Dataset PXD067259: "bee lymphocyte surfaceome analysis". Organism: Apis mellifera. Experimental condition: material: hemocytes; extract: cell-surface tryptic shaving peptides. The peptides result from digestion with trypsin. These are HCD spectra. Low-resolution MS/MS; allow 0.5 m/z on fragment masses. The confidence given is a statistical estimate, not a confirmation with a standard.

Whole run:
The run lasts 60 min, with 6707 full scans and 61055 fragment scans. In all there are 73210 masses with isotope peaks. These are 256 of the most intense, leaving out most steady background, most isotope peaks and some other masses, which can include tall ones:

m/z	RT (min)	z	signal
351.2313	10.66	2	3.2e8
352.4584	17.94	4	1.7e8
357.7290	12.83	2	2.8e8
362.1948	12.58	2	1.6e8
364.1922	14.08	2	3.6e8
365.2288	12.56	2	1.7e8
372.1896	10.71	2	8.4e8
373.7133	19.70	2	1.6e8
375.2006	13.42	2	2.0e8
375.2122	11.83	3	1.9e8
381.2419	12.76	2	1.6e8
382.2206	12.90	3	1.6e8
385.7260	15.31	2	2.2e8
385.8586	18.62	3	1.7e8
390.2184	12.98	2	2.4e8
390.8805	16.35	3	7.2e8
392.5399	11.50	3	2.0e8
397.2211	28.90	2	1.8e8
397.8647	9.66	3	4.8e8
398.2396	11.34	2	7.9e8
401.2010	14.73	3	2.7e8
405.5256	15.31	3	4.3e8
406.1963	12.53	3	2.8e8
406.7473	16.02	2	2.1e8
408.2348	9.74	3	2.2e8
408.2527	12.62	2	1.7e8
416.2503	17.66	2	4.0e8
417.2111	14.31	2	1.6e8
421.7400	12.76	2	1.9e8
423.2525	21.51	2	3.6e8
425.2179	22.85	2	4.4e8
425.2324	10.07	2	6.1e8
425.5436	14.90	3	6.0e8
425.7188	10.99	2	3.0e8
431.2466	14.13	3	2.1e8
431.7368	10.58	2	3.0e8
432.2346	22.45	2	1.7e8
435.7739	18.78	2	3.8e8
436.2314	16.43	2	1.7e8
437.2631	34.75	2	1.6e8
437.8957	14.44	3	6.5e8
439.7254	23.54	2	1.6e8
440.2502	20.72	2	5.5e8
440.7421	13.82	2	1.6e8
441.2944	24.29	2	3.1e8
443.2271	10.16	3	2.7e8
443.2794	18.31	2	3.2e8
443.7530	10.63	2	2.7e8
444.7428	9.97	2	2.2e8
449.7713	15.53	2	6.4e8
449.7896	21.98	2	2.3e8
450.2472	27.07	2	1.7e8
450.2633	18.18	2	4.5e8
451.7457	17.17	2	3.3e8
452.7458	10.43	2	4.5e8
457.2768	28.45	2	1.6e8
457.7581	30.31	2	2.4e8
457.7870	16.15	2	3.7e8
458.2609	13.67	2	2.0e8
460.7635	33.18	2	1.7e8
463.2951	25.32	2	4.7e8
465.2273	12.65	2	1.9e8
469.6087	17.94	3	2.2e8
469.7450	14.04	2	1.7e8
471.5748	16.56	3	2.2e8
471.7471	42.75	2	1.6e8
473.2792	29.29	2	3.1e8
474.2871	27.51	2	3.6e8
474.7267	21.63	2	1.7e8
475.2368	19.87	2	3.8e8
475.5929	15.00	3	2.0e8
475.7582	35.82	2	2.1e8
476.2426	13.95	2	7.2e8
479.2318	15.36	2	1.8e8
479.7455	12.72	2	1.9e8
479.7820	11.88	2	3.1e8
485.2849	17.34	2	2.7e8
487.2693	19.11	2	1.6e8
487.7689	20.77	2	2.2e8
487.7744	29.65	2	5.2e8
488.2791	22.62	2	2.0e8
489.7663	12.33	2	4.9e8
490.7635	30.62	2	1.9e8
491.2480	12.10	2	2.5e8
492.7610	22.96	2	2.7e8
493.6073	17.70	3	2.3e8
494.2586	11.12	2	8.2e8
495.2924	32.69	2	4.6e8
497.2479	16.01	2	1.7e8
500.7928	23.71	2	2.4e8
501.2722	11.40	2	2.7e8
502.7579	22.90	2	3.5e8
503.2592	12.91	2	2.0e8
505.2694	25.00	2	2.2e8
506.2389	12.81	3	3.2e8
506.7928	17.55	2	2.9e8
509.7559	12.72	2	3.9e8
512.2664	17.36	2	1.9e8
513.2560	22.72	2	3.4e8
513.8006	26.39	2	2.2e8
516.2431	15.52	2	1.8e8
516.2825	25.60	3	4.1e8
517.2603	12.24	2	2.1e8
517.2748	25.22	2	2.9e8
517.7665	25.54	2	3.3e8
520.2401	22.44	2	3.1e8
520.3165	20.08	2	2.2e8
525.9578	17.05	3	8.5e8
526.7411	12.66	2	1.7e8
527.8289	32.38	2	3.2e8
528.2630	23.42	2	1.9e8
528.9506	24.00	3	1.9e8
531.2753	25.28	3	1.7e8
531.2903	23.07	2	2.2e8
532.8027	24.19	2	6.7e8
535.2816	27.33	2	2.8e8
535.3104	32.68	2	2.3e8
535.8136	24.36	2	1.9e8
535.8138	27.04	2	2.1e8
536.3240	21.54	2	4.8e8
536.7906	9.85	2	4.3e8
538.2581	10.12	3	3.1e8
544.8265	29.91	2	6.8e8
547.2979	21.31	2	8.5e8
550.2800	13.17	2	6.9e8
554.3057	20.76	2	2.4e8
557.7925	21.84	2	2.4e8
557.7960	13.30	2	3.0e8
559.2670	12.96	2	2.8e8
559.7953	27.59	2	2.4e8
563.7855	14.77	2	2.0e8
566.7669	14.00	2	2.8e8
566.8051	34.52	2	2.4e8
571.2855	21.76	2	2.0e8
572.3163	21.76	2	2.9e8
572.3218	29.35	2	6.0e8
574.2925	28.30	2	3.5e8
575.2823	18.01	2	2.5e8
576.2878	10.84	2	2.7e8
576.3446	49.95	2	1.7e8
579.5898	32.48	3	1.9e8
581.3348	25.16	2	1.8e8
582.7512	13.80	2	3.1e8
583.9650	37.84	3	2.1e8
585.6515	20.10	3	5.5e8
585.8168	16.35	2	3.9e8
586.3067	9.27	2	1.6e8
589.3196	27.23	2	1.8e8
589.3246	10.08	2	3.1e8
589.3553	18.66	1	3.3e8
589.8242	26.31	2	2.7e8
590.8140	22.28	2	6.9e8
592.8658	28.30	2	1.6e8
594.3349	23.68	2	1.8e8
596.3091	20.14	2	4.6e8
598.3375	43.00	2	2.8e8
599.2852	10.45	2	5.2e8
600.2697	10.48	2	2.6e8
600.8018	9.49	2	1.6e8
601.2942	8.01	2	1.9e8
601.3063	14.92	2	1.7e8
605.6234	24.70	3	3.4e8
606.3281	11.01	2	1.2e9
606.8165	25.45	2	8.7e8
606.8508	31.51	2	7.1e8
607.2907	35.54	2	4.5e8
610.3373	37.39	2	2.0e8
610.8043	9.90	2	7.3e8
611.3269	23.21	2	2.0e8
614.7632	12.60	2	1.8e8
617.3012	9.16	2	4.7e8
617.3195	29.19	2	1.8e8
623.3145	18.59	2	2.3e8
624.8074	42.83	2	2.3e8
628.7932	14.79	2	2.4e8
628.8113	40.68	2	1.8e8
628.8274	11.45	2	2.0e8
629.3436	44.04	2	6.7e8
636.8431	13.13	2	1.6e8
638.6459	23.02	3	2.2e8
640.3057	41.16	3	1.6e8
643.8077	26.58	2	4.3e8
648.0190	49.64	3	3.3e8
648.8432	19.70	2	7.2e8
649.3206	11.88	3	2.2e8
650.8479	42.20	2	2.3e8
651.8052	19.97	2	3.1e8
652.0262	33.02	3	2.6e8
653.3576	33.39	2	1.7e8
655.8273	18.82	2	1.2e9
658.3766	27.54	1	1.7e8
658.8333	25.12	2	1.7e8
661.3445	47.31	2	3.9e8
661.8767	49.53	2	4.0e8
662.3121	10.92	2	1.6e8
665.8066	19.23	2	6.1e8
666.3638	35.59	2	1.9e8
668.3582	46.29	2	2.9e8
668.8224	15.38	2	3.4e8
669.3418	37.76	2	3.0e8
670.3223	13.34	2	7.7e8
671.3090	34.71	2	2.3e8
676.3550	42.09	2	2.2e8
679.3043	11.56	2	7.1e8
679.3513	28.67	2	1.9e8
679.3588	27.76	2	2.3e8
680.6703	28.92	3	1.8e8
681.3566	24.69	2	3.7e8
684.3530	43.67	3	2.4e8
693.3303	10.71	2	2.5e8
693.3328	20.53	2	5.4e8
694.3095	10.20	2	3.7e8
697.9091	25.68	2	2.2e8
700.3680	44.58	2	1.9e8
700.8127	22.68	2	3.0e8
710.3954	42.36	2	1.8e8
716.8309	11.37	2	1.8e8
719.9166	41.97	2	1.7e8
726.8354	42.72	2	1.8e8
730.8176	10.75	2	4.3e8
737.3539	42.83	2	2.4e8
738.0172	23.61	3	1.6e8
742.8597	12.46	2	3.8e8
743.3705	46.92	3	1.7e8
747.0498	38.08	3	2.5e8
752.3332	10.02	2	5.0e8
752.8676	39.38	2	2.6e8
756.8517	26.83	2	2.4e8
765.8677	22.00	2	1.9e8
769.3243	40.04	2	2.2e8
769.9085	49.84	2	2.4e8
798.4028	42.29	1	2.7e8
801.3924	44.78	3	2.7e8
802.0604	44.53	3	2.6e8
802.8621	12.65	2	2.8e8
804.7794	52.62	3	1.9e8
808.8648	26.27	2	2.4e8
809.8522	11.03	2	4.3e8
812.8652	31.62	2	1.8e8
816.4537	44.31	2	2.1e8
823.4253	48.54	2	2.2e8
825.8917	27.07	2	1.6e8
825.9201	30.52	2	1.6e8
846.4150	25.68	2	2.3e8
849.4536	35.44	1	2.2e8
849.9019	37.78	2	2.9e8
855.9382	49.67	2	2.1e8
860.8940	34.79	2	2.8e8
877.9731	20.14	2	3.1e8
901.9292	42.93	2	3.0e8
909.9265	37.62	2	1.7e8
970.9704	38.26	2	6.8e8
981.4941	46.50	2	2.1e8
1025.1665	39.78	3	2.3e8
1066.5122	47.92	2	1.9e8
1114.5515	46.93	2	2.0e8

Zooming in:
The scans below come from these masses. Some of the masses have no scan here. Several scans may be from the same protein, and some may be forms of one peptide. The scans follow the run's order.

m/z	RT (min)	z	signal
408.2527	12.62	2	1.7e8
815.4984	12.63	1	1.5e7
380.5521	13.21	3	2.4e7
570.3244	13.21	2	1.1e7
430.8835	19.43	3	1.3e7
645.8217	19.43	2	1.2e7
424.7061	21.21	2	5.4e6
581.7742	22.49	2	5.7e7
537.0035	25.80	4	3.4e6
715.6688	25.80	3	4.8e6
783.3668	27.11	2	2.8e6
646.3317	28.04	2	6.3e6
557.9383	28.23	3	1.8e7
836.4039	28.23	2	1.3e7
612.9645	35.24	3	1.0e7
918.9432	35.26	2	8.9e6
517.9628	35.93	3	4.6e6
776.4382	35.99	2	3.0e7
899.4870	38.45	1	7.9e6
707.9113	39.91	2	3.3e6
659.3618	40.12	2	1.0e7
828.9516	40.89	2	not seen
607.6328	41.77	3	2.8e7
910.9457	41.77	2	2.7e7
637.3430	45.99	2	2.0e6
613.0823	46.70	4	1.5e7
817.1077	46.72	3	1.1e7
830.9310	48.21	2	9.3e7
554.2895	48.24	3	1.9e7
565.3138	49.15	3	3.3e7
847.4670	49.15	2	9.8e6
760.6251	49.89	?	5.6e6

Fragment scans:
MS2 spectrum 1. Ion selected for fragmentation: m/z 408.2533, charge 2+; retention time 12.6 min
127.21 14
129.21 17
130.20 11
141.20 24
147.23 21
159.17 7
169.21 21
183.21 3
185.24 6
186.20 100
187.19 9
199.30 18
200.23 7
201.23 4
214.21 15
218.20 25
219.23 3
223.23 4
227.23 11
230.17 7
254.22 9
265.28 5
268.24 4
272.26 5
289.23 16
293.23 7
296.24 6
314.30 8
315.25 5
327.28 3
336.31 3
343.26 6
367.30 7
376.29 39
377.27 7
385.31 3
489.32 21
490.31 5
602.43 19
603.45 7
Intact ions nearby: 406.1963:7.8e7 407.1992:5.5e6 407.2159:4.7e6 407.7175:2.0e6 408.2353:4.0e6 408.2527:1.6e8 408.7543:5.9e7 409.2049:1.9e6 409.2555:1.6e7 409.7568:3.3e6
Identified fragments:
y1: 147.23
y2: 218.20
y3: 289.23
y4: 376.29
y5: 489.32
y6: 602.43
b2: 214.21
b3: 327.28
y1-H2O: 129.21
y3-NH3: 272.26
a2: 186.20
y4 iso1: 377.27
y5 iso1: 490.31
y6 iso1: 603.45
Likeliest peptide: NVLISAAK (very strong)
Protein: Larval-specific very high density lipoprotein precursor (726182, A0A7M6UWP8)

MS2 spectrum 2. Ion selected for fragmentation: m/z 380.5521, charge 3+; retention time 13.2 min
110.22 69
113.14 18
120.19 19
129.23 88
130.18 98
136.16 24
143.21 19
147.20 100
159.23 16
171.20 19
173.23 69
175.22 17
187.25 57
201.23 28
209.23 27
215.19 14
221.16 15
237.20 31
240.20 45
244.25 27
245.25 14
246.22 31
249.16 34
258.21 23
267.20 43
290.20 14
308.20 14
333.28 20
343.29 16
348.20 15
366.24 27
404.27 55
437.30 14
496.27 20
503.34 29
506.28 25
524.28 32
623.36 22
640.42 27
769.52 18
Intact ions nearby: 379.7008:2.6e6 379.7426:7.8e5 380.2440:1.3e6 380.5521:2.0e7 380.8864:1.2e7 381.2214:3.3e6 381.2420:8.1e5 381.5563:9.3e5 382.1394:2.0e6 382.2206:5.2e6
Identified fragments:
y1: 147.20
y2: 246.22
y3: 333.28
y4: 404.27
y5: 503.34
y6: 640.42
y7: 769.52
b2: 171.20
b3: 258.21
y1-H2O: 129.23
y6-NH3: 623.36
b3-H2O: 240.20
a2: 143.21
a4 or y10+++: 343.29
immonium H: 110.22
Likeliest peptide: IGSIEHVASVK (very strong)
Protein: Larval-specific very high density lipoprotein precursor (726182, A0A7M6UWP8)

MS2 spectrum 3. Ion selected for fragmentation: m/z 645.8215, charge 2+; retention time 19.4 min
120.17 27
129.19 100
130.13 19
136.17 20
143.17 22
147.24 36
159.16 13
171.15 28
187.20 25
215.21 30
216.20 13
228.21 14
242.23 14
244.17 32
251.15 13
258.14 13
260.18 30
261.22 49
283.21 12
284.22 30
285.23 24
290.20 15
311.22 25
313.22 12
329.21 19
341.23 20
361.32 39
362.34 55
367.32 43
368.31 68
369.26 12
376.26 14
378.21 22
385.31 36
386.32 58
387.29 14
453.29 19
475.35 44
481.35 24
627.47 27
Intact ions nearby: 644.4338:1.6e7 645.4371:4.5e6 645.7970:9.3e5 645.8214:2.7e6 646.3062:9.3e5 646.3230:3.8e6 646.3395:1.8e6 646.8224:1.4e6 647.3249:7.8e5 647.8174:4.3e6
Identified fragments:
y1: 147.24
y2: 261.22
y3: 376.26
y4: 475.35
y1-H2O: 129.19
b2-H2O: 258.14
immonium F: 120.17
immonium Y: 136.17
Likeliest peptide: KFYVDYVDNK (strong)
Protein: Larval-specific very high density lipoprotein precursor (726182, A0A7M6UWP8)

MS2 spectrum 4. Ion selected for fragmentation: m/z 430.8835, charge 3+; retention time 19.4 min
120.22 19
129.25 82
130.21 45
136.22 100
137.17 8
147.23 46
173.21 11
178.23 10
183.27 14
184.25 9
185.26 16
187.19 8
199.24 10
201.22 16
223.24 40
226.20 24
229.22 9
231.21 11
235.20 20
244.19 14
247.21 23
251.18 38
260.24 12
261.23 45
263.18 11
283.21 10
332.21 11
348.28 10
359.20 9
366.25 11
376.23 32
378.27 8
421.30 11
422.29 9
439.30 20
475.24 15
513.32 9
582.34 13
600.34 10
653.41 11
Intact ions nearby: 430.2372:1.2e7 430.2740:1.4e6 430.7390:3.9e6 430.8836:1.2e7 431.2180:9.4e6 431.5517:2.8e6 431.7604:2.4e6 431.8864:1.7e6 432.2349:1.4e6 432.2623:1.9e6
Same neutral mass as scan 3, at another charge and at about the same time. Shared peaks include scan 3's y1, y2, y3 and y4.
Identified fragments:
y1: 147.23
y2: 261.23
y3: 376.23
y4: 475.24
b3: 439.30
b5: 653.41
y1-H2O: 129.25
y2-NH3: 244.19
y3-NH3: 359.20
b3-H2O: 421.30
immonium F: 120.22
immonium Y: 136.22
Likeliest peptide: KFYVDYVDNK (very strong)
Protein: Larval-specific very high density lipoprotein precursor (726182, A0A7M6UWP8)

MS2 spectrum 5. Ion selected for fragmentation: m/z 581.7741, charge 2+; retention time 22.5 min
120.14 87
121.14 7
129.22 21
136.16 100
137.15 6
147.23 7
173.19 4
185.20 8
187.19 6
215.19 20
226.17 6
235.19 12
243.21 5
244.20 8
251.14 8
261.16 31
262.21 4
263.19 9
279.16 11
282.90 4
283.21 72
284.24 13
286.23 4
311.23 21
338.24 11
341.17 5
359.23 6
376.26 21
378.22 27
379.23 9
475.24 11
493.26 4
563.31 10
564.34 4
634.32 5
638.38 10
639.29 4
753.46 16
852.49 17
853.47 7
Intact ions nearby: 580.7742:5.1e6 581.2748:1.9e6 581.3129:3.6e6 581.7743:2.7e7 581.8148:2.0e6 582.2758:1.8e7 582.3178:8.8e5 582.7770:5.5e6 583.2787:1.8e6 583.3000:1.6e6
Compared with scan 3, the neutral mass is about 128.09 Da lighter. Recurring here: scan 3's y1, y2, y3 and y4.
Identified fragments:
y1: 147.23
y2: 261.16
y3: 376.26
y4: 475.24
y5: 638.38
y6: 753.46
y7: 852.49
b2: 311.23
y1-H2O: 129.22
y2-H2O: 243.21
y2-NH3: 244.20
y3-NH3: 359.23
a2: 283.21
immonium Y: 136.16
y5 iso1: 639.29
y7 iso1: 853.47
Likeliest peptide: FYVDYVDNK (very strong)
Protein: Larval-specific very high density lipoprotein precursor (726182, A0A7M6UWP8)

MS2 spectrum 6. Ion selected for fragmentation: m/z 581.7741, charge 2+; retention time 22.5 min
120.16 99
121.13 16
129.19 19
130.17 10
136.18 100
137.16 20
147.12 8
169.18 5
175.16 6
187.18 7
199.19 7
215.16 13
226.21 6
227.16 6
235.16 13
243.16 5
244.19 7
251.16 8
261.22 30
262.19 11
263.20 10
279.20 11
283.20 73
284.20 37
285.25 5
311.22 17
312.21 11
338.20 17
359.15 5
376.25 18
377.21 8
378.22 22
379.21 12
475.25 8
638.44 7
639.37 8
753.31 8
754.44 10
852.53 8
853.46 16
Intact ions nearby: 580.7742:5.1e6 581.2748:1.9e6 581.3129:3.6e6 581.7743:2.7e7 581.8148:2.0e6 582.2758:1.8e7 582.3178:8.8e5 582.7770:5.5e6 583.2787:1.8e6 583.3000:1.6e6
The same precursor as scan 5 and at about the same time. Shared peaks include scan 5's b2, y1, y2, y3, y4, y5, y6 and y7.
Identified fragments:
y1: 147.12
y2: 261.22
y3: 376.25
y4: 475.25
y5: 638.44
y6: 753.31
y7: 852.53
b2: 311.22
y1-H2O: 129.19
y2-H2O: 243.16
y2-NH3: 244.19
y3-NH3: 359.15
a2: 283.20
immonium Y: 136.18
Likeliest peptide: FYVDYVDNK (very strong)
Protein: Larval-specific very high density lipoprotein precursor (726182, A0A7M6UWP8)

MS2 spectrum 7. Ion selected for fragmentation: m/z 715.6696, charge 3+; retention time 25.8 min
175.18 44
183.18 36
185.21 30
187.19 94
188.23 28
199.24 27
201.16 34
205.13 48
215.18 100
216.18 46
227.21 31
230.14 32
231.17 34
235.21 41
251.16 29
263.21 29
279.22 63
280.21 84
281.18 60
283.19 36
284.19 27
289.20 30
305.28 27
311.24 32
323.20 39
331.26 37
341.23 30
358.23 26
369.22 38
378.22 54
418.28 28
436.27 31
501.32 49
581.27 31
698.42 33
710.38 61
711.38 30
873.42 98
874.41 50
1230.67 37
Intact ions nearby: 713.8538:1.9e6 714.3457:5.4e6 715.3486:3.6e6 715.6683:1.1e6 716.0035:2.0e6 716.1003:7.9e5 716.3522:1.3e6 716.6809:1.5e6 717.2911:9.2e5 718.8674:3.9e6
Identified fragments:
y1: 175.18
y3: 418.28
y4: 581.27
y5: 710.38
y6: 873.42
y7++: 501.32
y9: 1230.67
y5 iso1: 711.38
y6 iso1: 874.41
Likeliest peptide: KFYVDYVDNKYEYNER (strong)
Protein: Larval-specific very high density lipoprotein precursor (726182, A0A7M6UWP8)

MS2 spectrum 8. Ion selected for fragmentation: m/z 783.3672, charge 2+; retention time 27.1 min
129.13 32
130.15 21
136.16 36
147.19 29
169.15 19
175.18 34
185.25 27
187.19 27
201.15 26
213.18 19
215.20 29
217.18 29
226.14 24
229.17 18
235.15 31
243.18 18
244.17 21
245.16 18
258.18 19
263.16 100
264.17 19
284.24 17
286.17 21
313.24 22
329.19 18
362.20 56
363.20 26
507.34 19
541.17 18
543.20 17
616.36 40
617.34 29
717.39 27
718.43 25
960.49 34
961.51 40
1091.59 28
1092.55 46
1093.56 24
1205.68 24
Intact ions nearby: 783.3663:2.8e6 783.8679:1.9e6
Identified fragments:
y1: 175.18
y5: 616.36
y6: 717.39
y8: 960.49
y9: 1091.59
b2: 263.16
b3: 362.20
y2-H2O: 286.17
a2: 235.15
Likeliest peptide: FDVLMNETPQSER (very strong)
Protein: Larval-specific very high density lipoprotein precursor (726182, A0A7M6UWP8)

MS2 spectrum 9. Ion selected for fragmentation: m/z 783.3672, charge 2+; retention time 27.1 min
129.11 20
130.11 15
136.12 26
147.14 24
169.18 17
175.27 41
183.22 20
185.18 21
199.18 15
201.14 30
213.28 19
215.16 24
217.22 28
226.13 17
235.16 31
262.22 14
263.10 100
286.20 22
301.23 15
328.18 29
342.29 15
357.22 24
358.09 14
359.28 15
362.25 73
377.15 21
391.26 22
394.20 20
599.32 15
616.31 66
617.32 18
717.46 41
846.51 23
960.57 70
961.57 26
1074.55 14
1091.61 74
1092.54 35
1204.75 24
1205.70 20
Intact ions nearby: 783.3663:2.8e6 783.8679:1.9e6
The same precursor as scan 8 and at about the same time. Recurring here: that scan's b2, b3, y1, y5, y6, y8 and y9.
Identified fragments:
y1: 175.27
y3: 391.26
y5: 616.31
y6: 717.46
y6++: 359.28
y7: 846.51
y8: 960.57
y9: 1091.61
y10: 1204.75
b2: 263.10
b3: 362.25
y2-H2O: 286.20
y5-NH3: 599.32
y9-NH3: 1074.55
a2: 235.16
y5 iso1: 617.32
y8 iso1: 961.57
y9 iso1: 1092.54
y10 iso1: 1205.70
Likeliest peptide: FDVLMNETPQSER (very strong)
Protein: Larval-specific very high density lipoprotein precursor (726182, A0A7M6UWP8)

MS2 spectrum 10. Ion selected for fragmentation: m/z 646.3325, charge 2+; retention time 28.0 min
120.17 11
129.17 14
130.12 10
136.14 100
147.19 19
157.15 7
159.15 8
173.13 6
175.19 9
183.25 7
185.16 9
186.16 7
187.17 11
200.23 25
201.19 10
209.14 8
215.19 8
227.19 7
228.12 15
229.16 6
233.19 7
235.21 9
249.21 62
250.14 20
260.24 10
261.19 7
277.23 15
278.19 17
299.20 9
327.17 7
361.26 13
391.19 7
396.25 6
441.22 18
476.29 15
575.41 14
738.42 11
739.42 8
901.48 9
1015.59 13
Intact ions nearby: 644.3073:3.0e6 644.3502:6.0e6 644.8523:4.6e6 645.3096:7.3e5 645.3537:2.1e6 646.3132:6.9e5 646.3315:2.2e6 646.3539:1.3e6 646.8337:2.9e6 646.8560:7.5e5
Identified fragments:
y1: 147.19
y2: 260.24
y3: 361.26
y4: 476.29
y5: 575.41
y6: 738.42
y7: 901.48
y8: 1015.59
b2: 277.23
b3: 391.19
y1-H2O: 129.17
a2: 249.21
immonium Y: 136.14
Likeliest peptide: LYNYYVDTIK (very strong)
Protein: Larval-specific very high density lipoprotein precursor (726182, A0A7M6UWP8)

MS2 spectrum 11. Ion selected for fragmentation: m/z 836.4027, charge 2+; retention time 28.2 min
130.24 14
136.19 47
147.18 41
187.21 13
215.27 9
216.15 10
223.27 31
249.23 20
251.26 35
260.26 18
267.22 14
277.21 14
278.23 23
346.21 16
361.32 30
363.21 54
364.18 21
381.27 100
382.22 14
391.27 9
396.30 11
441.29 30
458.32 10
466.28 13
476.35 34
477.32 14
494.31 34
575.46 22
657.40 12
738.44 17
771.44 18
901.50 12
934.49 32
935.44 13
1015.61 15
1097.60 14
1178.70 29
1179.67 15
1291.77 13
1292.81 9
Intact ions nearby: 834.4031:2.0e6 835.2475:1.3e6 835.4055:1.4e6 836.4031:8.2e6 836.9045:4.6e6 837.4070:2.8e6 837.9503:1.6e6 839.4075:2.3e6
Relative to scan 10, the neutral mass is about 380.14 Da heavier. Recurring here: scan 10's y1, y2, y3, y4, y5, y6, y7 and y8. Shifted by that mass: that scan's b2 to 657.40 (b5 here), b3 to 771.44 (b6 here).
Identified fragments:
y1: 147.18
y2: 260.26
y3: 361.32
y4: 476.35
y5: 575.46
y6: 738.44
y7: 901.50
y8: 1015.61
y9: 1178.70
y10: 1291.77
b3: 381.27
b4: 494.31
b5: 657.40
b6: 771.44
b7: 934.49
b8: 1097.60
y1-NH3: 130.24
y4-H2O: 458.32
b3-H2O: 363.21
a2: 216.15
a4: 466.28
immonium Y: 136.19
b3 iso1: 382.22
b7 iso1: 935.44
y9 iso1: 1179.67
y10 iso1: 1292.81
Likeliest peptide: NEHLYNYYVDTIK (very strong)
Protein: Larval-specific very high density lipoprotein precursor (726182, A0A7M6UWP8)

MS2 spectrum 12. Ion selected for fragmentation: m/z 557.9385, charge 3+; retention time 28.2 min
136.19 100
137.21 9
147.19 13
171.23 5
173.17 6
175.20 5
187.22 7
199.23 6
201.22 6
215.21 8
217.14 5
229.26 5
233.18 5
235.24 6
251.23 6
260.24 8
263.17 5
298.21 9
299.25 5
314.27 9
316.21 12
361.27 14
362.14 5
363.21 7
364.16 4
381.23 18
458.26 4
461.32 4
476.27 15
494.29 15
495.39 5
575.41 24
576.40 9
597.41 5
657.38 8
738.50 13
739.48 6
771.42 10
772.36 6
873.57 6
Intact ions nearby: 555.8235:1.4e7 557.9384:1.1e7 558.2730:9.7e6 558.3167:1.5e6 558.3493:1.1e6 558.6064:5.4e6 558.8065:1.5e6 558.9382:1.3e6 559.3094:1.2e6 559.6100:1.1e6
The same neutral mass as scan 11, in a different charge state and at about the same time. Shared peaks include that scan's b4, b5, b6, y1, y2, y3, y5 and y6.
Identified fragments:
y1: 147.19
y2: 260.24
y3: 361.27
y5: 575.41
y6: 738.50
b3: 381.23
b4: 494.29
b5: 657.38
b6: 771.42
b3-H2O: 363.21
y4 or b4-H2O: 476.27
immonium Y: 136.19
y3 iso1: 362.14
b4 iso1: 495.39
y5 iso1: 576.40
y6 iso1: 739.48
b6 iso1: 772.36
Likeliest peptide: NEHLYNYYVDTIK (very strong)
Protein: Larval-specific very high density lipoprotein precursor (726182, A0A7M6UWP8)

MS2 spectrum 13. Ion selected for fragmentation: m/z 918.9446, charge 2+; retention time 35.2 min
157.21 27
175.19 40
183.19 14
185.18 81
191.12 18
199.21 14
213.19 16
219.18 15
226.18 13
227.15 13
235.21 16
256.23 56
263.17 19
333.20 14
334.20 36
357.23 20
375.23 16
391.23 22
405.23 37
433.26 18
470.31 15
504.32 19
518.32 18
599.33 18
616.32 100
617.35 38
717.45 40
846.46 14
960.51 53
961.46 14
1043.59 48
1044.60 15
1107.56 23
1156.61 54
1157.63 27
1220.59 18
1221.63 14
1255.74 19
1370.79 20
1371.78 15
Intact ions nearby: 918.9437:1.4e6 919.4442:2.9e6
Compared with scan 8, this peptide measures about 271.15 Da heavier. Shared peaks include scan 8's y1, y5, y6 and y8.
Identified fragments:
y1: 175.19
y3: 391.23
y5: 616.32
y6: 717.45
y7: 846.46
y8: 960.51
y9: 1107.56
y10: 1220.59
b2: 185.18
b3: 256.23
b5: 518.32
a4: 375.23
a2 or y1-H2O: 157.21
b6-H2O or y5-NH3: 599.33
y8 iso1: 961.46
Likeliest peptide: IAAFDVLM(ox)NETPQSER (very strong)
Protein: Larval-specific very high density lipoprotein precursor (726182, A0A7M6UWP8)

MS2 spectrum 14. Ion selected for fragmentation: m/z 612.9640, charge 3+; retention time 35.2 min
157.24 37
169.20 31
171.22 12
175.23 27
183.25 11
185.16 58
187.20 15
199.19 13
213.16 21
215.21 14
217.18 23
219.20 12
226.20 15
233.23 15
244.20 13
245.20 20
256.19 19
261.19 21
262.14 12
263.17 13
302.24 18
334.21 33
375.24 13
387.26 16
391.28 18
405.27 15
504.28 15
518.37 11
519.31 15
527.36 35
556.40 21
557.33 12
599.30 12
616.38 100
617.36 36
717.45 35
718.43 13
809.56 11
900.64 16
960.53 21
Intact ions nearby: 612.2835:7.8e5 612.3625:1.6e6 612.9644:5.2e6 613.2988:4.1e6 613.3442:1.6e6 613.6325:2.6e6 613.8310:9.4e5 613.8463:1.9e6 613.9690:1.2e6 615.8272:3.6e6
Same neutral mass as scan 13, in a different charge state and at about the same time. The peaks in common include scan 13's b2, b3, b5, y1, y3, y5, y6 and y8.
Identified fragments:
y1: 175.23
y3: 391.28
y4: 519.31
y5: 616.38
y6: 717.45
y8: 960.53
b2: 185.16
b3: 256.19
b5: 518.37
a2: 157.24
y5-NH3 or b6-H2O: 599.30
y6 iso1: 718.43
Likeliest peptide: IAAFDVLM(ox)NETPQSER (very strong)
Protein: Larval-specific very high density lipoprotein precursor (726182, A0A7M6UWP8)

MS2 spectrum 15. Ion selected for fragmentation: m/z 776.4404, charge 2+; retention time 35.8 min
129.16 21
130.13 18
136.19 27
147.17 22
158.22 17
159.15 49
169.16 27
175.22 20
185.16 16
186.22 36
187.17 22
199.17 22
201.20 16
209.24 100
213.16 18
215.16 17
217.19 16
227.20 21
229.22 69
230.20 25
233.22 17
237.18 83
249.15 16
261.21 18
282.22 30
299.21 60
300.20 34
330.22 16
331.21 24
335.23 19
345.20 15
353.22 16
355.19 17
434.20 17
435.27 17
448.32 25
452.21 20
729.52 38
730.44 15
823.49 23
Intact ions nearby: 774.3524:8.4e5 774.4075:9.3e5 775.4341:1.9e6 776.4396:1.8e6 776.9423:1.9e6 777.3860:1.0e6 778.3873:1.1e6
Identified fragments:
y1: 147.17
y3: 335.23
y4: 448.32
y7: 729.52
b2: 237.18
b8: 823.49
y1-H2O: 129.16
a2: 209.24
y7 iso1: 730.44
Likeliest peptide: HVTTDLGVPAILSTK (strong)
Protein: Larval-specific very high density lipoprotein precursor (726182, A0A7M6UWP8)

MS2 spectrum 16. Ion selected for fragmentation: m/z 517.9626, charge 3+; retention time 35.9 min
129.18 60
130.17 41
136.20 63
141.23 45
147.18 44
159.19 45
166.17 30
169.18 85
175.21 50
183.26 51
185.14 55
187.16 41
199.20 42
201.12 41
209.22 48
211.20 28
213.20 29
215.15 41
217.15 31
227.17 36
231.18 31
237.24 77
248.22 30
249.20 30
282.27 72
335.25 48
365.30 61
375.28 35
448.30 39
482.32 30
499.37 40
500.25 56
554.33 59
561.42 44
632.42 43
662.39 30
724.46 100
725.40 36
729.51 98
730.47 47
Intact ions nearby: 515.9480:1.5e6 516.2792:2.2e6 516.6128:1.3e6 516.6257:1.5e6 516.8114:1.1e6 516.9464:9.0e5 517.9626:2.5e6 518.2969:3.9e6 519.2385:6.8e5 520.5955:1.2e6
Same neutral mass as scan 15, at another charge and at about the same time. Shared peaks include that scan's b2, y1, y3, y4 and y7.
Identified fragments:
y1: 147.18
y2: 248.22
y3: 335.25
y4: 448.30
y5: 561.42
y6: 632.42
y7: 729.51
y7++: 365.30
b2: 237.24
b5: 554.33
b7: 724.46
y1-H2O: 129.18
b4-H2O++: 211.20
a2: 209.22
b7 iso1: 725.40
y7 iso1: 730.47
Likeliest peptide: HVTTDLGVPAILSTK (very strong)
Protein: Larval-specific very high density lipoprotein precursor (726182, A0A7M6UWP8)

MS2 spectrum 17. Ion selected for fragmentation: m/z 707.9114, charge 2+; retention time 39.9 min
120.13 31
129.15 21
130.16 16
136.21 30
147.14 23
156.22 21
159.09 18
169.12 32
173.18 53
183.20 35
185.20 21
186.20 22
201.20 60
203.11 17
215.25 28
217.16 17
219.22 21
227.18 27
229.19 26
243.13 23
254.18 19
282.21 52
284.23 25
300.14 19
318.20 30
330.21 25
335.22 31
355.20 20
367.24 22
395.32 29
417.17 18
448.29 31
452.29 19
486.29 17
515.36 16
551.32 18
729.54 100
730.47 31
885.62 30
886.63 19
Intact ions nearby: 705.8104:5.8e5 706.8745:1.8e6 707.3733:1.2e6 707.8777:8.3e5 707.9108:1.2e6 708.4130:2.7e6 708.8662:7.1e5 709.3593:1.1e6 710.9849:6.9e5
Against scan 16, this peptide measures about 137.06 Da lighter. Recurring here: that scan's y1, y3, y4 and y7. Shifted by that mass: scan 16's b5 to 417.17 (b4 here).
Identified fragments:
y1: 147.14
y3: 335.22
y4: 448.29
y7: 729.54
y9: 885.62
b2: 201.20
b4: 417.17
y1-H2O: 129.15
y3-NH3: 318.20
b2-H2O: 183.20
b3-H2O: 284.23
a2: 173.18
y7 iso1: 730.47
y9 iso1: 886.63
Likeliest peptide: VTTDLGVPAILSTK (very strong)
Protein: Larval-specific very high density lipoprotein precursor (726182, A0A7M6UWP8)

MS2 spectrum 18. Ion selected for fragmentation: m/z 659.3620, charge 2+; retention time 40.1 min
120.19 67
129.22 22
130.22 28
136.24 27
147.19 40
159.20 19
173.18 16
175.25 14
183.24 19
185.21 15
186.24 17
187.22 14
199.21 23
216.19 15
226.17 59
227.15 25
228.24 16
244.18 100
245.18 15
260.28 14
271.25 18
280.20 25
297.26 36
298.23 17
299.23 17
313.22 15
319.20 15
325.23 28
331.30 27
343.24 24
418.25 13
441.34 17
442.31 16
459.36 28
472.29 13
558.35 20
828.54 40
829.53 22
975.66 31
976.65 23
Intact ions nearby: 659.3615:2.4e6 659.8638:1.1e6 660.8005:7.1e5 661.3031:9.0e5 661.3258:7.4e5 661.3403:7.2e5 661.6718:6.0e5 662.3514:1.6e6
Identified fragments:
y1: 147.19
y2: 260.28
y3: 331.30
y4: 459.36
y5: 558.35
y8: 828.54
y9: 975.66
b2: 244.18
b3: 343.24
y1-H2O: 129.22
y1-NH3: 130.22
y3-H2O: 313.22
y4-H2O: 441.34
b2-H2O: 226.17
b3-H2O: 325.23
b4-H2O: 472.29
a2: 216.19
immonium F: 120.19
y8 iso1: 829.53
y9 iso1: 976.65
Likeliest peptide: ENVFGNVVQAIK (very strong)
Protein: Larval-specific very high density lipoprotein precursor (726182, A0A7M6UWP8)

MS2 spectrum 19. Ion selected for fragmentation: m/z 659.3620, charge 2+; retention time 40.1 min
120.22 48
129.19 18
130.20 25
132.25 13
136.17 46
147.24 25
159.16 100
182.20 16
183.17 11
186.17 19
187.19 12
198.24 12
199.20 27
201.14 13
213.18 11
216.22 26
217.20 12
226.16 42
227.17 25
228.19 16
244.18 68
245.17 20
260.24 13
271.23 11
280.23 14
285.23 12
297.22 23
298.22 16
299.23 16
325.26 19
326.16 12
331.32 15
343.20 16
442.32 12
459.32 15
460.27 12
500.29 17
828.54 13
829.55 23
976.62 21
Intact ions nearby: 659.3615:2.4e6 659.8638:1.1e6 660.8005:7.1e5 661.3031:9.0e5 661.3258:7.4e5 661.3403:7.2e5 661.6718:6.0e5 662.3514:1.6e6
The same precursor as scan 18 and at about the same time. Recurring here: that scan's b2, b3, y1, y2, y3, y4 and y8.
Identified fragments:
y1: 147.24
y2: 260.24
y3: 331.32
y4: 459.32
y8: 828.54
b2: 244.18
b3: 343.20
y1-H2O: 129.19
y1-NH3: 130.20
y4-NH3: 442.32
b2-H2O: 226.16
b3-H2O: 325.26
a2: 216.22
immonium F: 120.22
Likeliest peptide: ENVFGNVVQAIK (very strong)
Protein: Larval-specific very high density lipoprotein precursor (726182, A0A7M6UWP8)

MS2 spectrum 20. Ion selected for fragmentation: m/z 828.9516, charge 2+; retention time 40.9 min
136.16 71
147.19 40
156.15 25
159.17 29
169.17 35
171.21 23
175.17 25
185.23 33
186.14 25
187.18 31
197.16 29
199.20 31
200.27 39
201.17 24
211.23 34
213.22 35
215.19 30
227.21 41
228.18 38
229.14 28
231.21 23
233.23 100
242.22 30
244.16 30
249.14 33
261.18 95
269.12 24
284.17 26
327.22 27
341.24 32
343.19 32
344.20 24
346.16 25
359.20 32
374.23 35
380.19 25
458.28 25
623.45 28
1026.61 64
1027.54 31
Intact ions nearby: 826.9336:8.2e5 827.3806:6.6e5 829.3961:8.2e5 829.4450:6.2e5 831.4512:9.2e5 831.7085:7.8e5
Identified fragments: nothing assigned
Likeliest peptide: no peptide assigned

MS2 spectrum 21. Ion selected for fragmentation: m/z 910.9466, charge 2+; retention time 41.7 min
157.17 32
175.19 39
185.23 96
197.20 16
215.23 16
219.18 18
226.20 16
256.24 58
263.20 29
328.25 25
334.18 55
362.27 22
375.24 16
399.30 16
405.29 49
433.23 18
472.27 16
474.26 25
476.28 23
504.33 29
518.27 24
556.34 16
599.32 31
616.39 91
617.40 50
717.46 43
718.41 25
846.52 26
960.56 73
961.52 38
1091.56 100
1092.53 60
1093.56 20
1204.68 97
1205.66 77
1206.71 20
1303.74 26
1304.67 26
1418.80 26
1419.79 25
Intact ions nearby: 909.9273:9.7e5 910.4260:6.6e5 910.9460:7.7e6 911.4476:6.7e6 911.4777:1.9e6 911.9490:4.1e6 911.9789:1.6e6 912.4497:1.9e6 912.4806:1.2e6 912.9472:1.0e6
Relative to scan 14, the neutral mass is about 15.99 Da lighter. The peaks in common include that scan's b2, b3, b5, y1, y5, y6 and y8.
Identified fragments:
y1: 175.19
y5: 616.39
y6: 717.46
y7: 846.52
y8: 960.56
y9: 1091.56
y10: 1204.68
y11: 1303.74
y12: 1418.80
b2: 185.23
b3: 256.24
b5: 518.27
a4: 375.24
a2 or y1-H2O: 157.17
y6 iso1: 718.41
y8 iso1: 961.52
y9 iso1: 1092.53
y11 iso1: 1304.67
y12 iso1: 1419.79
Likeliest peptide: IAAFDVLMNETPQSER (very strong)
Protein: Larval-specific very high density lipoprotein precursor (726182, A0A7M6UWP8)

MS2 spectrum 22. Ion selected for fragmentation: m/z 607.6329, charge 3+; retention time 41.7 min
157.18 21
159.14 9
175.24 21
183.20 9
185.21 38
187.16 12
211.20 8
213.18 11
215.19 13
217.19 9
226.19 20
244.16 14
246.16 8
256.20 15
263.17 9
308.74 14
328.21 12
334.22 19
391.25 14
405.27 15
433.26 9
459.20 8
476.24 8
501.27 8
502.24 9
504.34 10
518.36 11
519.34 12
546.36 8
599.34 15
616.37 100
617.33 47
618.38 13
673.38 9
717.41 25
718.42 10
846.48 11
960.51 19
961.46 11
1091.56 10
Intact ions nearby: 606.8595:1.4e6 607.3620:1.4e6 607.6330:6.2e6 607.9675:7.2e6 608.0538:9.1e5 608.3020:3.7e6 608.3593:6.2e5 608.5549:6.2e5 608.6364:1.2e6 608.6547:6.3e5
Same neutral mass as scan 21, in a different charge state and at about the same time. Recurring here: scan 21's b3, b5, y1, y5, y6, y7, y8 and y9.
Identified fragments:
y1: 175.24
y3: 391.25
y4: 519.34
y5: 616.37
y5++: 308.74
y6: 717.41
y7: 846.48
y8: 960.51
y9: 1091.56
y9++: 546.36
b2: 185.21
b3: 256.20
b5: 518.36
y4-NH3: 502.24
a2 or y1-H2O: 157.18
y4-H2O or b5-NH3: 501.27
b6-H2O or y5-NH3: 599.34
y6 iso1: 718.42
y8 iso1: 961.46
Likeliest peptide: IAAFDVLMNETPQSER (very strong)
Protein: Larval-specific very high density lipoprotein precursor (726182, A0A7M6UWP8)

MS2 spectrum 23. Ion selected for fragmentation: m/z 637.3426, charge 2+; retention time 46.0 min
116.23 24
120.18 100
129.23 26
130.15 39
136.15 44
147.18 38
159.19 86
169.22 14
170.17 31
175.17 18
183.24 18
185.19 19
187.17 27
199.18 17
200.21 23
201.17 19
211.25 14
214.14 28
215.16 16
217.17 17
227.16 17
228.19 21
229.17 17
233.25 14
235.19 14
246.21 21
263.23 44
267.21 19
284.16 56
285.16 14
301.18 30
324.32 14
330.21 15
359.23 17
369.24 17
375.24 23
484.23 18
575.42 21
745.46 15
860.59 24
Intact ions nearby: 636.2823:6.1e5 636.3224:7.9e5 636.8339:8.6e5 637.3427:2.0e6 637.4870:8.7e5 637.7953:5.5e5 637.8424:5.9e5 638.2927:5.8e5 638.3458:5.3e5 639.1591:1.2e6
Identified fragments:
y1: 147.18
y2: 246.21
y3: 359.23
y5: 575.42
y7: 745.46
y8: 860.59
b2: 301.18
y1-H2O: 129.23
y1-NH3: 130.15
y2-H2O: 228.19
b2-NH3: 284.16
Likeliest peptide: WNIDGLSEIVK (very strong)
Protein: Larval-specific very high density lipoprotein precursor (726182, A0A7M6UWP8)

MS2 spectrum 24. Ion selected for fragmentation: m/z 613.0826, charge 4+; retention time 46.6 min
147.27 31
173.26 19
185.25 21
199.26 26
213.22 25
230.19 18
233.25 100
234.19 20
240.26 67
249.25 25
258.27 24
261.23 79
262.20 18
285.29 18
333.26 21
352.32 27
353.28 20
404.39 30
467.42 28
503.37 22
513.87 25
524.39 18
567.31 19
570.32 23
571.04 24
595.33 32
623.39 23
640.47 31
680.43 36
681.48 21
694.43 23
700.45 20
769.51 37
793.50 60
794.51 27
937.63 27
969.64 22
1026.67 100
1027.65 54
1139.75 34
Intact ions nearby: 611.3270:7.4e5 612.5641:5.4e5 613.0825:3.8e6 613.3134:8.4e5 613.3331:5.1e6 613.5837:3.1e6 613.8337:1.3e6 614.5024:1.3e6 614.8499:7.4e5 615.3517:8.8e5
Compared with scan 2, the neutral mass is about 1309.67 Da heavier. The peaks in common include that scan's y1, y3, y4, y5, y6 and y7.
Identified fragments:
y1: 147.27
y3: 333.26
y4: 404.39
y5: 503.37
y6: 640.47
y7: 769.51
y9: 969.64
y10: 1026.67
y10++: 513.87
y11: 1139.75
y11++: 570.32
y13++: 700.45
y13+++: 467.42
y15+++: 524.39
b3: 258.27
b8: 793.50
b10: 937.63
y6-NH3: 623.39
b3-H2O: 240.26
a3: 230.19
b8 iso1: 794.51
y10 iso1: 1027.65
Likeliest peptide: GSLIVDHASGLPYIGSIEHVASVK (very strong)
Protein: Larval-specific very high density lipoprotein precursor (726182, A0A7M6UWP8)

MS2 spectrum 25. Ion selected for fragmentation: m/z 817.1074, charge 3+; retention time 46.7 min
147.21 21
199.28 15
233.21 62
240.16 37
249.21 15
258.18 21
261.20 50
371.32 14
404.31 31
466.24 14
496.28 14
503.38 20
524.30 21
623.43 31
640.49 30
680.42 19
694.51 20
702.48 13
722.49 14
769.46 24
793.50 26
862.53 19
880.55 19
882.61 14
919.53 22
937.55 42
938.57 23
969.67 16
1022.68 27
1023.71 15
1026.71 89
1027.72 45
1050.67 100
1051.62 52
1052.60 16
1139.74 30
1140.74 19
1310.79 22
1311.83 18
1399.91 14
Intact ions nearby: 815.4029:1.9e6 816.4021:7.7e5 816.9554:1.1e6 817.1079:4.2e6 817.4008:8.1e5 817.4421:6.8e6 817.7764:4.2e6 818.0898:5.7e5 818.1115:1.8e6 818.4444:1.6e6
The same neutral mass as scan 24, at another charge and at about the same time. The peaks in common include that scan's y4, y5, y6, y7, y9, y10, y11 and y15+++.
Identified fragments:
y1: 147.21
y4: 404.31
y5: 503.38
y6: 640.49
y7: 769.46
y8: 882.61
y9: 969.67
y10: 1026.71
y11: 1139.74
y13: 1399.91
y15+++: 524.30
b3: 258.18
b4: 371.32
b7: 722.49
b8: 793.50
b9: 880.55
b10: 937.55
b11: 1050.67
b13: 1310.79
y6-NH3: 623.43
b3-H2O: 240.16
b9-H2O: 862.53
b10-H2O: 919.53
a7: 694.51
a11: 1022.68
b10 iso1: 938.57
y10 iso1: 1027.72
b11 iso1: 1051.62
y11 iso1: 1140.74
b13 iso1: 1311.83
Likeliest peptide: GSLIVDHASGLPYIGSIEHVASVK (very strong)
Protein: Larval-specific very high density lipoprotein precursor (726182, A0A7M6UWP8)

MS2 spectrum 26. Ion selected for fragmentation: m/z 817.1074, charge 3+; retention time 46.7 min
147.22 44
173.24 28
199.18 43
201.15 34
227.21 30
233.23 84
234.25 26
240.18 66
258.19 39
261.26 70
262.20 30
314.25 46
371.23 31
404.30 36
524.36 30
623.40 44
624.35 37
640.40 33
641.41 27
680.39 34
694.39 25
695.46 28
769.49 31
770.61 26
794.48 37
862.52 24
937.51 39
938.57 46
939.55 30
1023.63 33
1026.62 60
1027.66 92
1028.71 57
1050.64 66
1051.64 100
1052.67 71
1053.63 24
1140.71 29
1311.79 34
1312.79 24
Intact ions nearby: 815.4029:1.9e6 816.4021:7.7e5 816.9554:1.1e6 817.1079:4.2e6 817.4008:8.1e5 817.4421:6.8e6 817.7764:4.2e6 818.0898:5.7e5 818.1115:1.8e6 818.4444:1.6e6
The same precursor as scan 25 and at about the same time. Shared peaks include that scan's b10, b11, y1, y4, y6, y7, y10 and y15+++.
Identified fragments:
y1: 147.22
y4: 404.30
y6: 640.40
y7: 769.49
y10: 1026.62
y15+++: 524.36
b3: 258.19
b4: 371.23
b10: 937.51
b11: 1050.64
b20++: 1023.63
y6-NH3: 623.40
b3-H2O: 240.18
b9-H2O: 862.52
a7: 694.39
Likeliest peptide: GSLIVDHASGLPYIGSIEHVASVK (strong)
Protein: Larval-specific very high density lipoprotein precursor (726182, A0A7M6UWP8)

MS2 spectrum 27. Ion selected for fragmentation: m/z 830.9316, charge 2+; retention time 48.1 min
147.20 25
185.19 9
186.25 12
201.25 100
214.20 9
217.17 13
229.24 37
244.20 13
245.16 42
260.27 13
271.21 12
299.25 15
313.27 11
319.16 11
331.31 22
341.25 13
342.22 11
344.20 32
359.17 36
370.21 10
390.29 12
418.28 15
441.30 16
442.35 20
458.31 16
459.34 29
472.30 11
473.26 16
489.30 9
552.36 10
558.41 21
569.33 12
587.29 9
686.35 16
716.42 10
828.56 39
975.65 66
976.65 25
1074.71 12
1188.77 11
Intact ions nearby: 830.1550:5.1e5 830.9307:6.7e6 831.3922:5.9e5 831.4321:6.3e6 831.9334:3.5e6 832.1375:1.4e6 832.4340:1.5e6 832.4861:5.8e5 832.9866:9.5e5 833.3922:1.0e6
Compared with scan 18, this peptide measures about 343.14 Da heavier. The peaks in common include scan 18's y1, y2, y3, y4, y5, y8 and y9. Shifted by that mass: scan 18's b2 to 587.29 (b5 here), b3 to 686.35 (b6 here).
Identified fragments:
y1: 147.20
y2: 260.27
y3: 331.31
y4: 459.34
y5: 558.41
y8: 828.56
y9: 975.65
y10: 1074.71
y11: 1188.77
b2: 229.24
b3: 344.20
b4: 473.26
b5: 587.29
b6: 686.35
y3-H2O: 313.27
y4-H2O: 441.30
y4-NH3: 442.35
b5-H2O: 569.33
a2: 201.25
y9 iso1: 976.65
Likeliest peptide: DIDENVFGNVVQAIK (very strong)
Protein: Larval-specific very high density lipoprotein precursor (726182, A0A7M6UWP8)

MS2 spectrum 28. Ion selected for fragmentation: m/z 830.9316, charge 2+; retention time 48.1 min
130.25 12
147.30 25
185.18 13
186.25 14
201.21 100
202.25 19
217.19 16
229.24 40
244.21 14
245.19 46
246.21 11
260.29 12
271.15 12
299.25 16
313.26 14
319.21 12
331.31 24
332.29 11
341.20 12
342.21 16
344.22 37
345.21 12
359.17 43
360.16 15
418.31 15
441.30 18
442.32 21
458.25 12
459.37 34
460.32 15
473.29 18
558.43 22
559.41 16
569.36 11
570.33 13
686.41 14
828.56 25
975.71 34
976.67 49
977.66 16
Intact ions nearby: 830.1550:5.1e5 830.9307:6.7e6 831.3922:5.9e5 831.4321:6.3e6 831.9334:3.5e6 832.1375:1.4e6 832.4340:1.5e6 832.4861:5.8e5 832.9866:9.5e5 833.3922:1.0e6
The same precursor as scan 27 and at about the same time. Shared peaks include scan 27's b6, y1, y2, y3, y4, y5, y8 and y9.
Identified fragments:
y1: 147.30
y2: 260.29
y3: 331.31
y4: 459.37
y5: 558.43
y8: 828.56
y9: 975.71
b2: 229.24
b3: 344.22
b4: 473.29
b6: 686.41
y1-NH3: 130.25
y3-H2O: 313.26
y4-H2O: 441.30
y4-NH3: 442.32
b5-H2O: 569.36
b5-NH3: 570.33
a2: 201.21
Likeliest peptide: DIDENVFGNVVQAIK (very strong)
Protein: Larval-specific very high density lipoprotein precursor (726182, A0A7M6UWP8)

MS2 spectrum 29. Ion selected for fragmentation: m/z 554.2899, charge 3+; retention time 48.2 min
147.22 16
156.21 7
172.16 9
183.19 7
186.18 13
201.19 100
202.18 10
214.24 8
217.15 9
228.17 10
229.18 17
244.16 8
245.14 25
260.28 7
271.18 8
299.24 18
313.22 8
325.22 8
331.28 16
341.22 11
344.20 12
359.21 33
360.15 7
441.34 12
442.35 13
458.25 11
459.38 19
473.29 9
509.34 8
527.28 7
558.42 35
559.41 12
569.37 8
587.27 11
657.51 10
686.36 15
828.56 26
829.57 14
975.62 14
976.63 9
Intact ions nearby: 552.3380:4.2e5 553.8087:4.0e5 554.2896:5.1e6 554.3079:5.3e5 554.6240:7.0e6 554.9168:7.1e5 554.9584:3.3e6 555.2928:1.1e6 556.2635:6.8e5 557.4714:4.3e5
The same neutral mass as scan 27, in a different charge state and at about the same time. Recurring here: that scan's b6, y1, y2, y3, y4, y5, y8 and y9.
Identified fragments:
y1: 147.22
y2: 260.28
y3: 331.28
y4: 459.38
y5: 558.42
y6: 657.51
y8: 828.56
y9: 975.62
b2: 229.18
b3: 344.20
b4: 473.29
b5: 587.27
b6: 686.36
y3-H2O: 313.22
y4-H2O: 441.34
y4-NH3: 442.35
b5-H2O: 569.37
a2: 201.19
y5 iso1: 559.41
y8 iso1: 829.57
y9 iso1: 976.63
Likeliest peptide: DIDENVFGNVVQAIK (very strong)
Protein: Larval-specific very high density lipoprotein precursor (726182, A0A7M6UWP8)

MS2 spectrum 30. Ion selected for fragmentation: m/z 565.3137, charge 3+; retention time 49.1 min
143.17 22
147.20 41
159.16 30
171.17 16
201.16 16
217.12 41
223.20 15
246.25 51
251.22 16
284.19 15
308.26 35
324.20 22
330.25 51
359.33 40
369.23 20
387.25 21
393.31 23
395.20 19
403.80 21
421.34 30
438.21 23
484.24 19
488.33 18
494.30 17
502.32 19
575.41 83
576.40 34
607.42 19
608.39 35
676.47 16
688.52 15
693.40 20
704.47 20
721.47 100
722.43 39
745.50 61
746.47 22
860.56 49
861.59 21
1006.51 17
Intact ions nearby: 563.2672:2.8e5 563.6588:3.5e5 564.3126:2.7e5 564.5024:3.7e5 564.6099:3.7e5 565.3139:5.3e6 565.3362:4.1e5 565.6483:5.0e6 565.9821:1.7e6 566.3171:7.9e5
Against scan 23, the neutral mass is about 420.25 Da heavier. Recurring here: scan 23's y1, y2, y3, y5, y7 and y8. Shifted by that mass: scan 23's b2 to 721.47 (b6 here).
Identified fragments:
y1: 147.20
y2: 246.25
y3: 359.33
y4: 488.33
y5: 575.41
y6: 688.52
y7: 745.50
y8: 860.56
b2: 171.17
b3: 284.19
b4: 421.34
b5: 607.42
b6: 721.47
b9: 1006.51
b6-NH3: 704.47
a2: 143.17
a4: 393.31
immonium W: 159.16
y5 iso1: 576.40
b6 iso1: 722.43
y7 iso1: 746.47
y8 iso1: 861.59
Likeliest peptide: LGIHWNIDGLSEIVK (very strong)
Protein: Larval-specific very high density lipoprotein precursor (726182, A0A7M6UWP8)

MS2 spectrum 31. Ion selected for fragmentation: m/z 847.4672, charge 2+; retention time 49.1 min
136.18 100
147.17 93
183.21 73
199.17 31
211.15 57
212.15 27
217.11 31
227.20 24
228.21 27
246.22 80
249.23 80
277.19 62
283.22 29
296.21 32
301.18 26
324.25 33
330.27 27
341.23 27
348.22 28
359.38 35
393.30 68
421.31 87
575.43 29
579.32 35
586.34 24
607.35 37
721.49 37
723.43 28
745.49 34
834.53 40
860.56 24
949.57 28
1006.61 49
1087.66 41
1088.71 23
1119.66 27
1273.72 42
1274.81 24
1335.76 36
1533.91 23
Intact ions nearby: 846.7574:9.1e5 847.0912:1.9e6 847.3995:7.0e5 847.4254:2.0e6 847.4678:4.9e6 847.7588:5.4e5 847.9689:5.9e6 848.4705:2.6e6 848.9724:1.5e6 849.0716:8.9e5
The same neutral mass as scan 30, in a different charge state and at about the same time. Recurring here: that scan's b6, b9, y1, y2, y3, y5, y7 and y8.
Identified fragments:
y1: 147.17
y2: 246.22
y3: 359.38
y5: 575.43
y7: 745.49
y8: 860.56
y10: 1087.66
y11: 1273.72
b4: 421.31
b5: 607.35
b6: 721.49
b7: 834.53
b8: 949.57
b9: 1006.61
b10: 1119.66
b12: 1335.76
y2-H2O: 228.21
y3-H2O: 341.23
a4: 393.30
y10 iso1: 1088.71
y11 iso1: 1274.81
Likeliest peptide: LGIHWNIDGLSEIVK (very strong)
Protein: Larval-specific very high density lipoprotein precursor (726182, A0A7M6UWP8)

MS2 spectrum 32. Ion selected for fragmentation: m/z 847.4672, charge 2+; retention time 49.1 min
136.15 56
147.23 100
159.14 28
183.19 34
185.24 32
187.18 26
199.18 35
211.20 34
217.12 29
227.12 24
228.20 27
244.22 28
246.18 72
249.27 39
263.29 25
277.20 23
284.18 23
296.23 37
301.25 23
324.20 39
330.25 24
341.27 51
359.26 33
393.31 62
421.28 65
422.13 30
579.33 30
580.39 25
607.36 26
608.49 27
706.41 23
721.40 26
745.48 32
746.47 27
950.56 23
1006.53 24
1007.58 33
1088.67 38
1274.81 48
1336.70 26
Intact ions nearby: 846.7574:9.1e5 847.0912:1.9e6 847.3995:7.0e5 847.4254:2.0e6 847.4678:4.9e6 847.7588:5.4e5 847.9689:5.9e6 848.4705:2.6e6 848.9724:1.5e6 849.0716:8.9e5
Same precursor as scan 31 and at about the same time. Recurring here: that scan's b4, b5, b6, b9, y1, y2, y3 and y7.
Identified fragments:
y1: 147.23
y2: 246.18
y3: 359.26
y7: 745.48
b3: 284.18
b4: 421.28
b5: 607.36
b6: 721.40
b9: 1006.53
y2-H2O: 228.20
y3-H2O: 341.27
a4: 393.31
a5: 579.33
immonium W: 159.14
Likeliest peptide: LGIHWNIDGLSEIVK (very strong)
Protein: Larval-specific very high density lipoprotein precursor (726182, A0A7M6UWP8)

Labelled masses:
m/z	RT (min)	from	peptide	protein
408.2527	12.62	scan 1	NVLISAAK	Larval-specific very high density lipoprotein precursor (A0A7M6UWP8)
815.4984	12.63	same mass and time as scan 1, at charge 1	NVLISAAK	Larval-specific very high density lipoprotein precursor (A0A7M6UWP8)
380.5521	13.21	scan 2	IGSIEHVASVK	Larval-specific very high density lipoprotein precursor (A0A7M6UWP8)
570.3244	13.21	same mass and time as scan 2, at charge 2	IGSIEHVASVK	Larval-specific very high density lipoprotein precursor (A0A7M6UWP8)
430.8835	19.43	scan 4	KFYVDYVDNK	Larval-specific very high density lipoprotein precursor (A0A7M6UWP8)
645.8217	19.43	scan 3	KFYVDYVDNK	Larval-specific very high density lipoprotein precursor (A0A7M6UWP8)
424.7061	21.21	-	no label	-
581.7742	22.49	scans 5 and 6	FYVDYVDNK	Larval-specific very high density lipoprotein precursor (A0A7M6UWP8)
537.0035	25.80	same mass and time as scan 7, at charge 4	KFYVDYVDNKYEYNER	Larval-specific very high density lipoprotein precursor (A0A7M6UWP8)
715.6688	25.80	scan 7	KFYVDYVDNKYEYNER	Larval-specific very high density lipoprotein precursor (A0A7M6UWP8)
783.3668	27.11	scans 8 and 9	FDVLMNETPQSER	Larval-specific very high density lipoprotein precursor (A0A7M6UWP8)
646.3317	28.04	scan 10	LYNYYVDTIK	Larval-specific very high density lipoprotein precursor (A0A7M6UWP8)
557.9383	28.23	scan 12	NEHLYNYYVDTIK	Larval-specific very high density lipoprotein precursor (A0A7M6UWP8)
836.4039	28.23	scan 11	NEHLYNYYVDTIK	Larval-specific very high density lipoprotein precursor (A0A7M6UWP8)
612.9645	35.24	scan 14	IAAFDVLM(ox)NETPQSER	Larval-specific very high density lipoprotein precursor (A0A7M6UWP8)
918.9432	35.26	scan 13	IAAFDVLM(ox)NETPQSER	Larval-specific very high density lipoprotein precursor (A0A7M6UWP8)
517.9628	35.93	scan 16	HVTTDLGVPAILSTK	Larval-specific very high density lipoprotein precursor (A0A7M6UWP8)
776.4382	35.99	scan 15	HVTTDLGVPAILSTK	Larval-specific very high density lipoprotein precursor (A0A7M6UWP8)
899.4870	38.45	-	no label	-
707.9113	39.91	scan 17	VTTDLGVPAILSTK	Larval-specific very high density lipoprotein precursor (A0A7M6UWP8)
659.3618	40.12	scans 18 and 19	ENVFGNVVQAIK	Larval-specific very high density lipoprotein precursor (A0A7M6UWP8)
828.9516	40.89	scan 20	no label	-
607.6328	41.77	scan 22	IAAFDVLMNETPQSER	Larval-specific very high density lipoprotein precursor (A0A7M6UWP8)
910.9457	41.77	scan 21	IAAFDVLMNETPQSER	Larval-specific very high density lipoprotein precursor (A0A7M6UWP8)
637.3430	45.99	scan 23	WNIDGLSEIVK	Larval-specific very high density lipoprotein precursor (A0A7M6UWP8)
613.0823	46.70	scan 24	GSLIVDHASGLPYIGSIEHVASVK	Larval-specific very high density lipoprotein precursor (A0A7M6UWP8)
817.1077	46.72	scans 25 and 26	GSLIVDHASGLPYIGSIEHVASVK	Larval-specific very high density lipoprotein precursor (A0A7M6UWP8)
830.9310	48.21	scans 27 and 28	DIDENVFGNVVQAIK	Larval-specific very high density lipoprotein precursor (A0A7M6UWP8)
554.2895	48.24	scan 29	DIDENVFGNVVQAIK	Larval-specific very high density lipoprotein precursor (A0A7M6UWP8)
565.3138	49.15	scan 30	LGIHWNIDGLSEIVK	Larval-specific very high density lipoprotein precursor (A0A7M6UWP8)
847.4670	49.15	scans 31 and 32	LGIHWNIDGLSEIVK	Larval-specific very high density lipoprotein precursor (A0A7M6UWP8)
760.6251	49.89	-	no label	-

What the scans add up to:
- Scans 1, 2, 3, 4, 5, 6, 7, 8, 9, 10, 11, 12, 13, 14, 15, 16, 17, 18, 19, 21, 22, 23, 24, 25, 26, 27, 28, 29, 30, 31 and 32: 16 peptides of Larval-specific very high density lipoprotein precursor (726182, A0A7M6UWP8). These scans cover residues 585-600, 613-625, 661-676, 679-702, 710-739, 745-752 and 818-832 of its 1507 residues.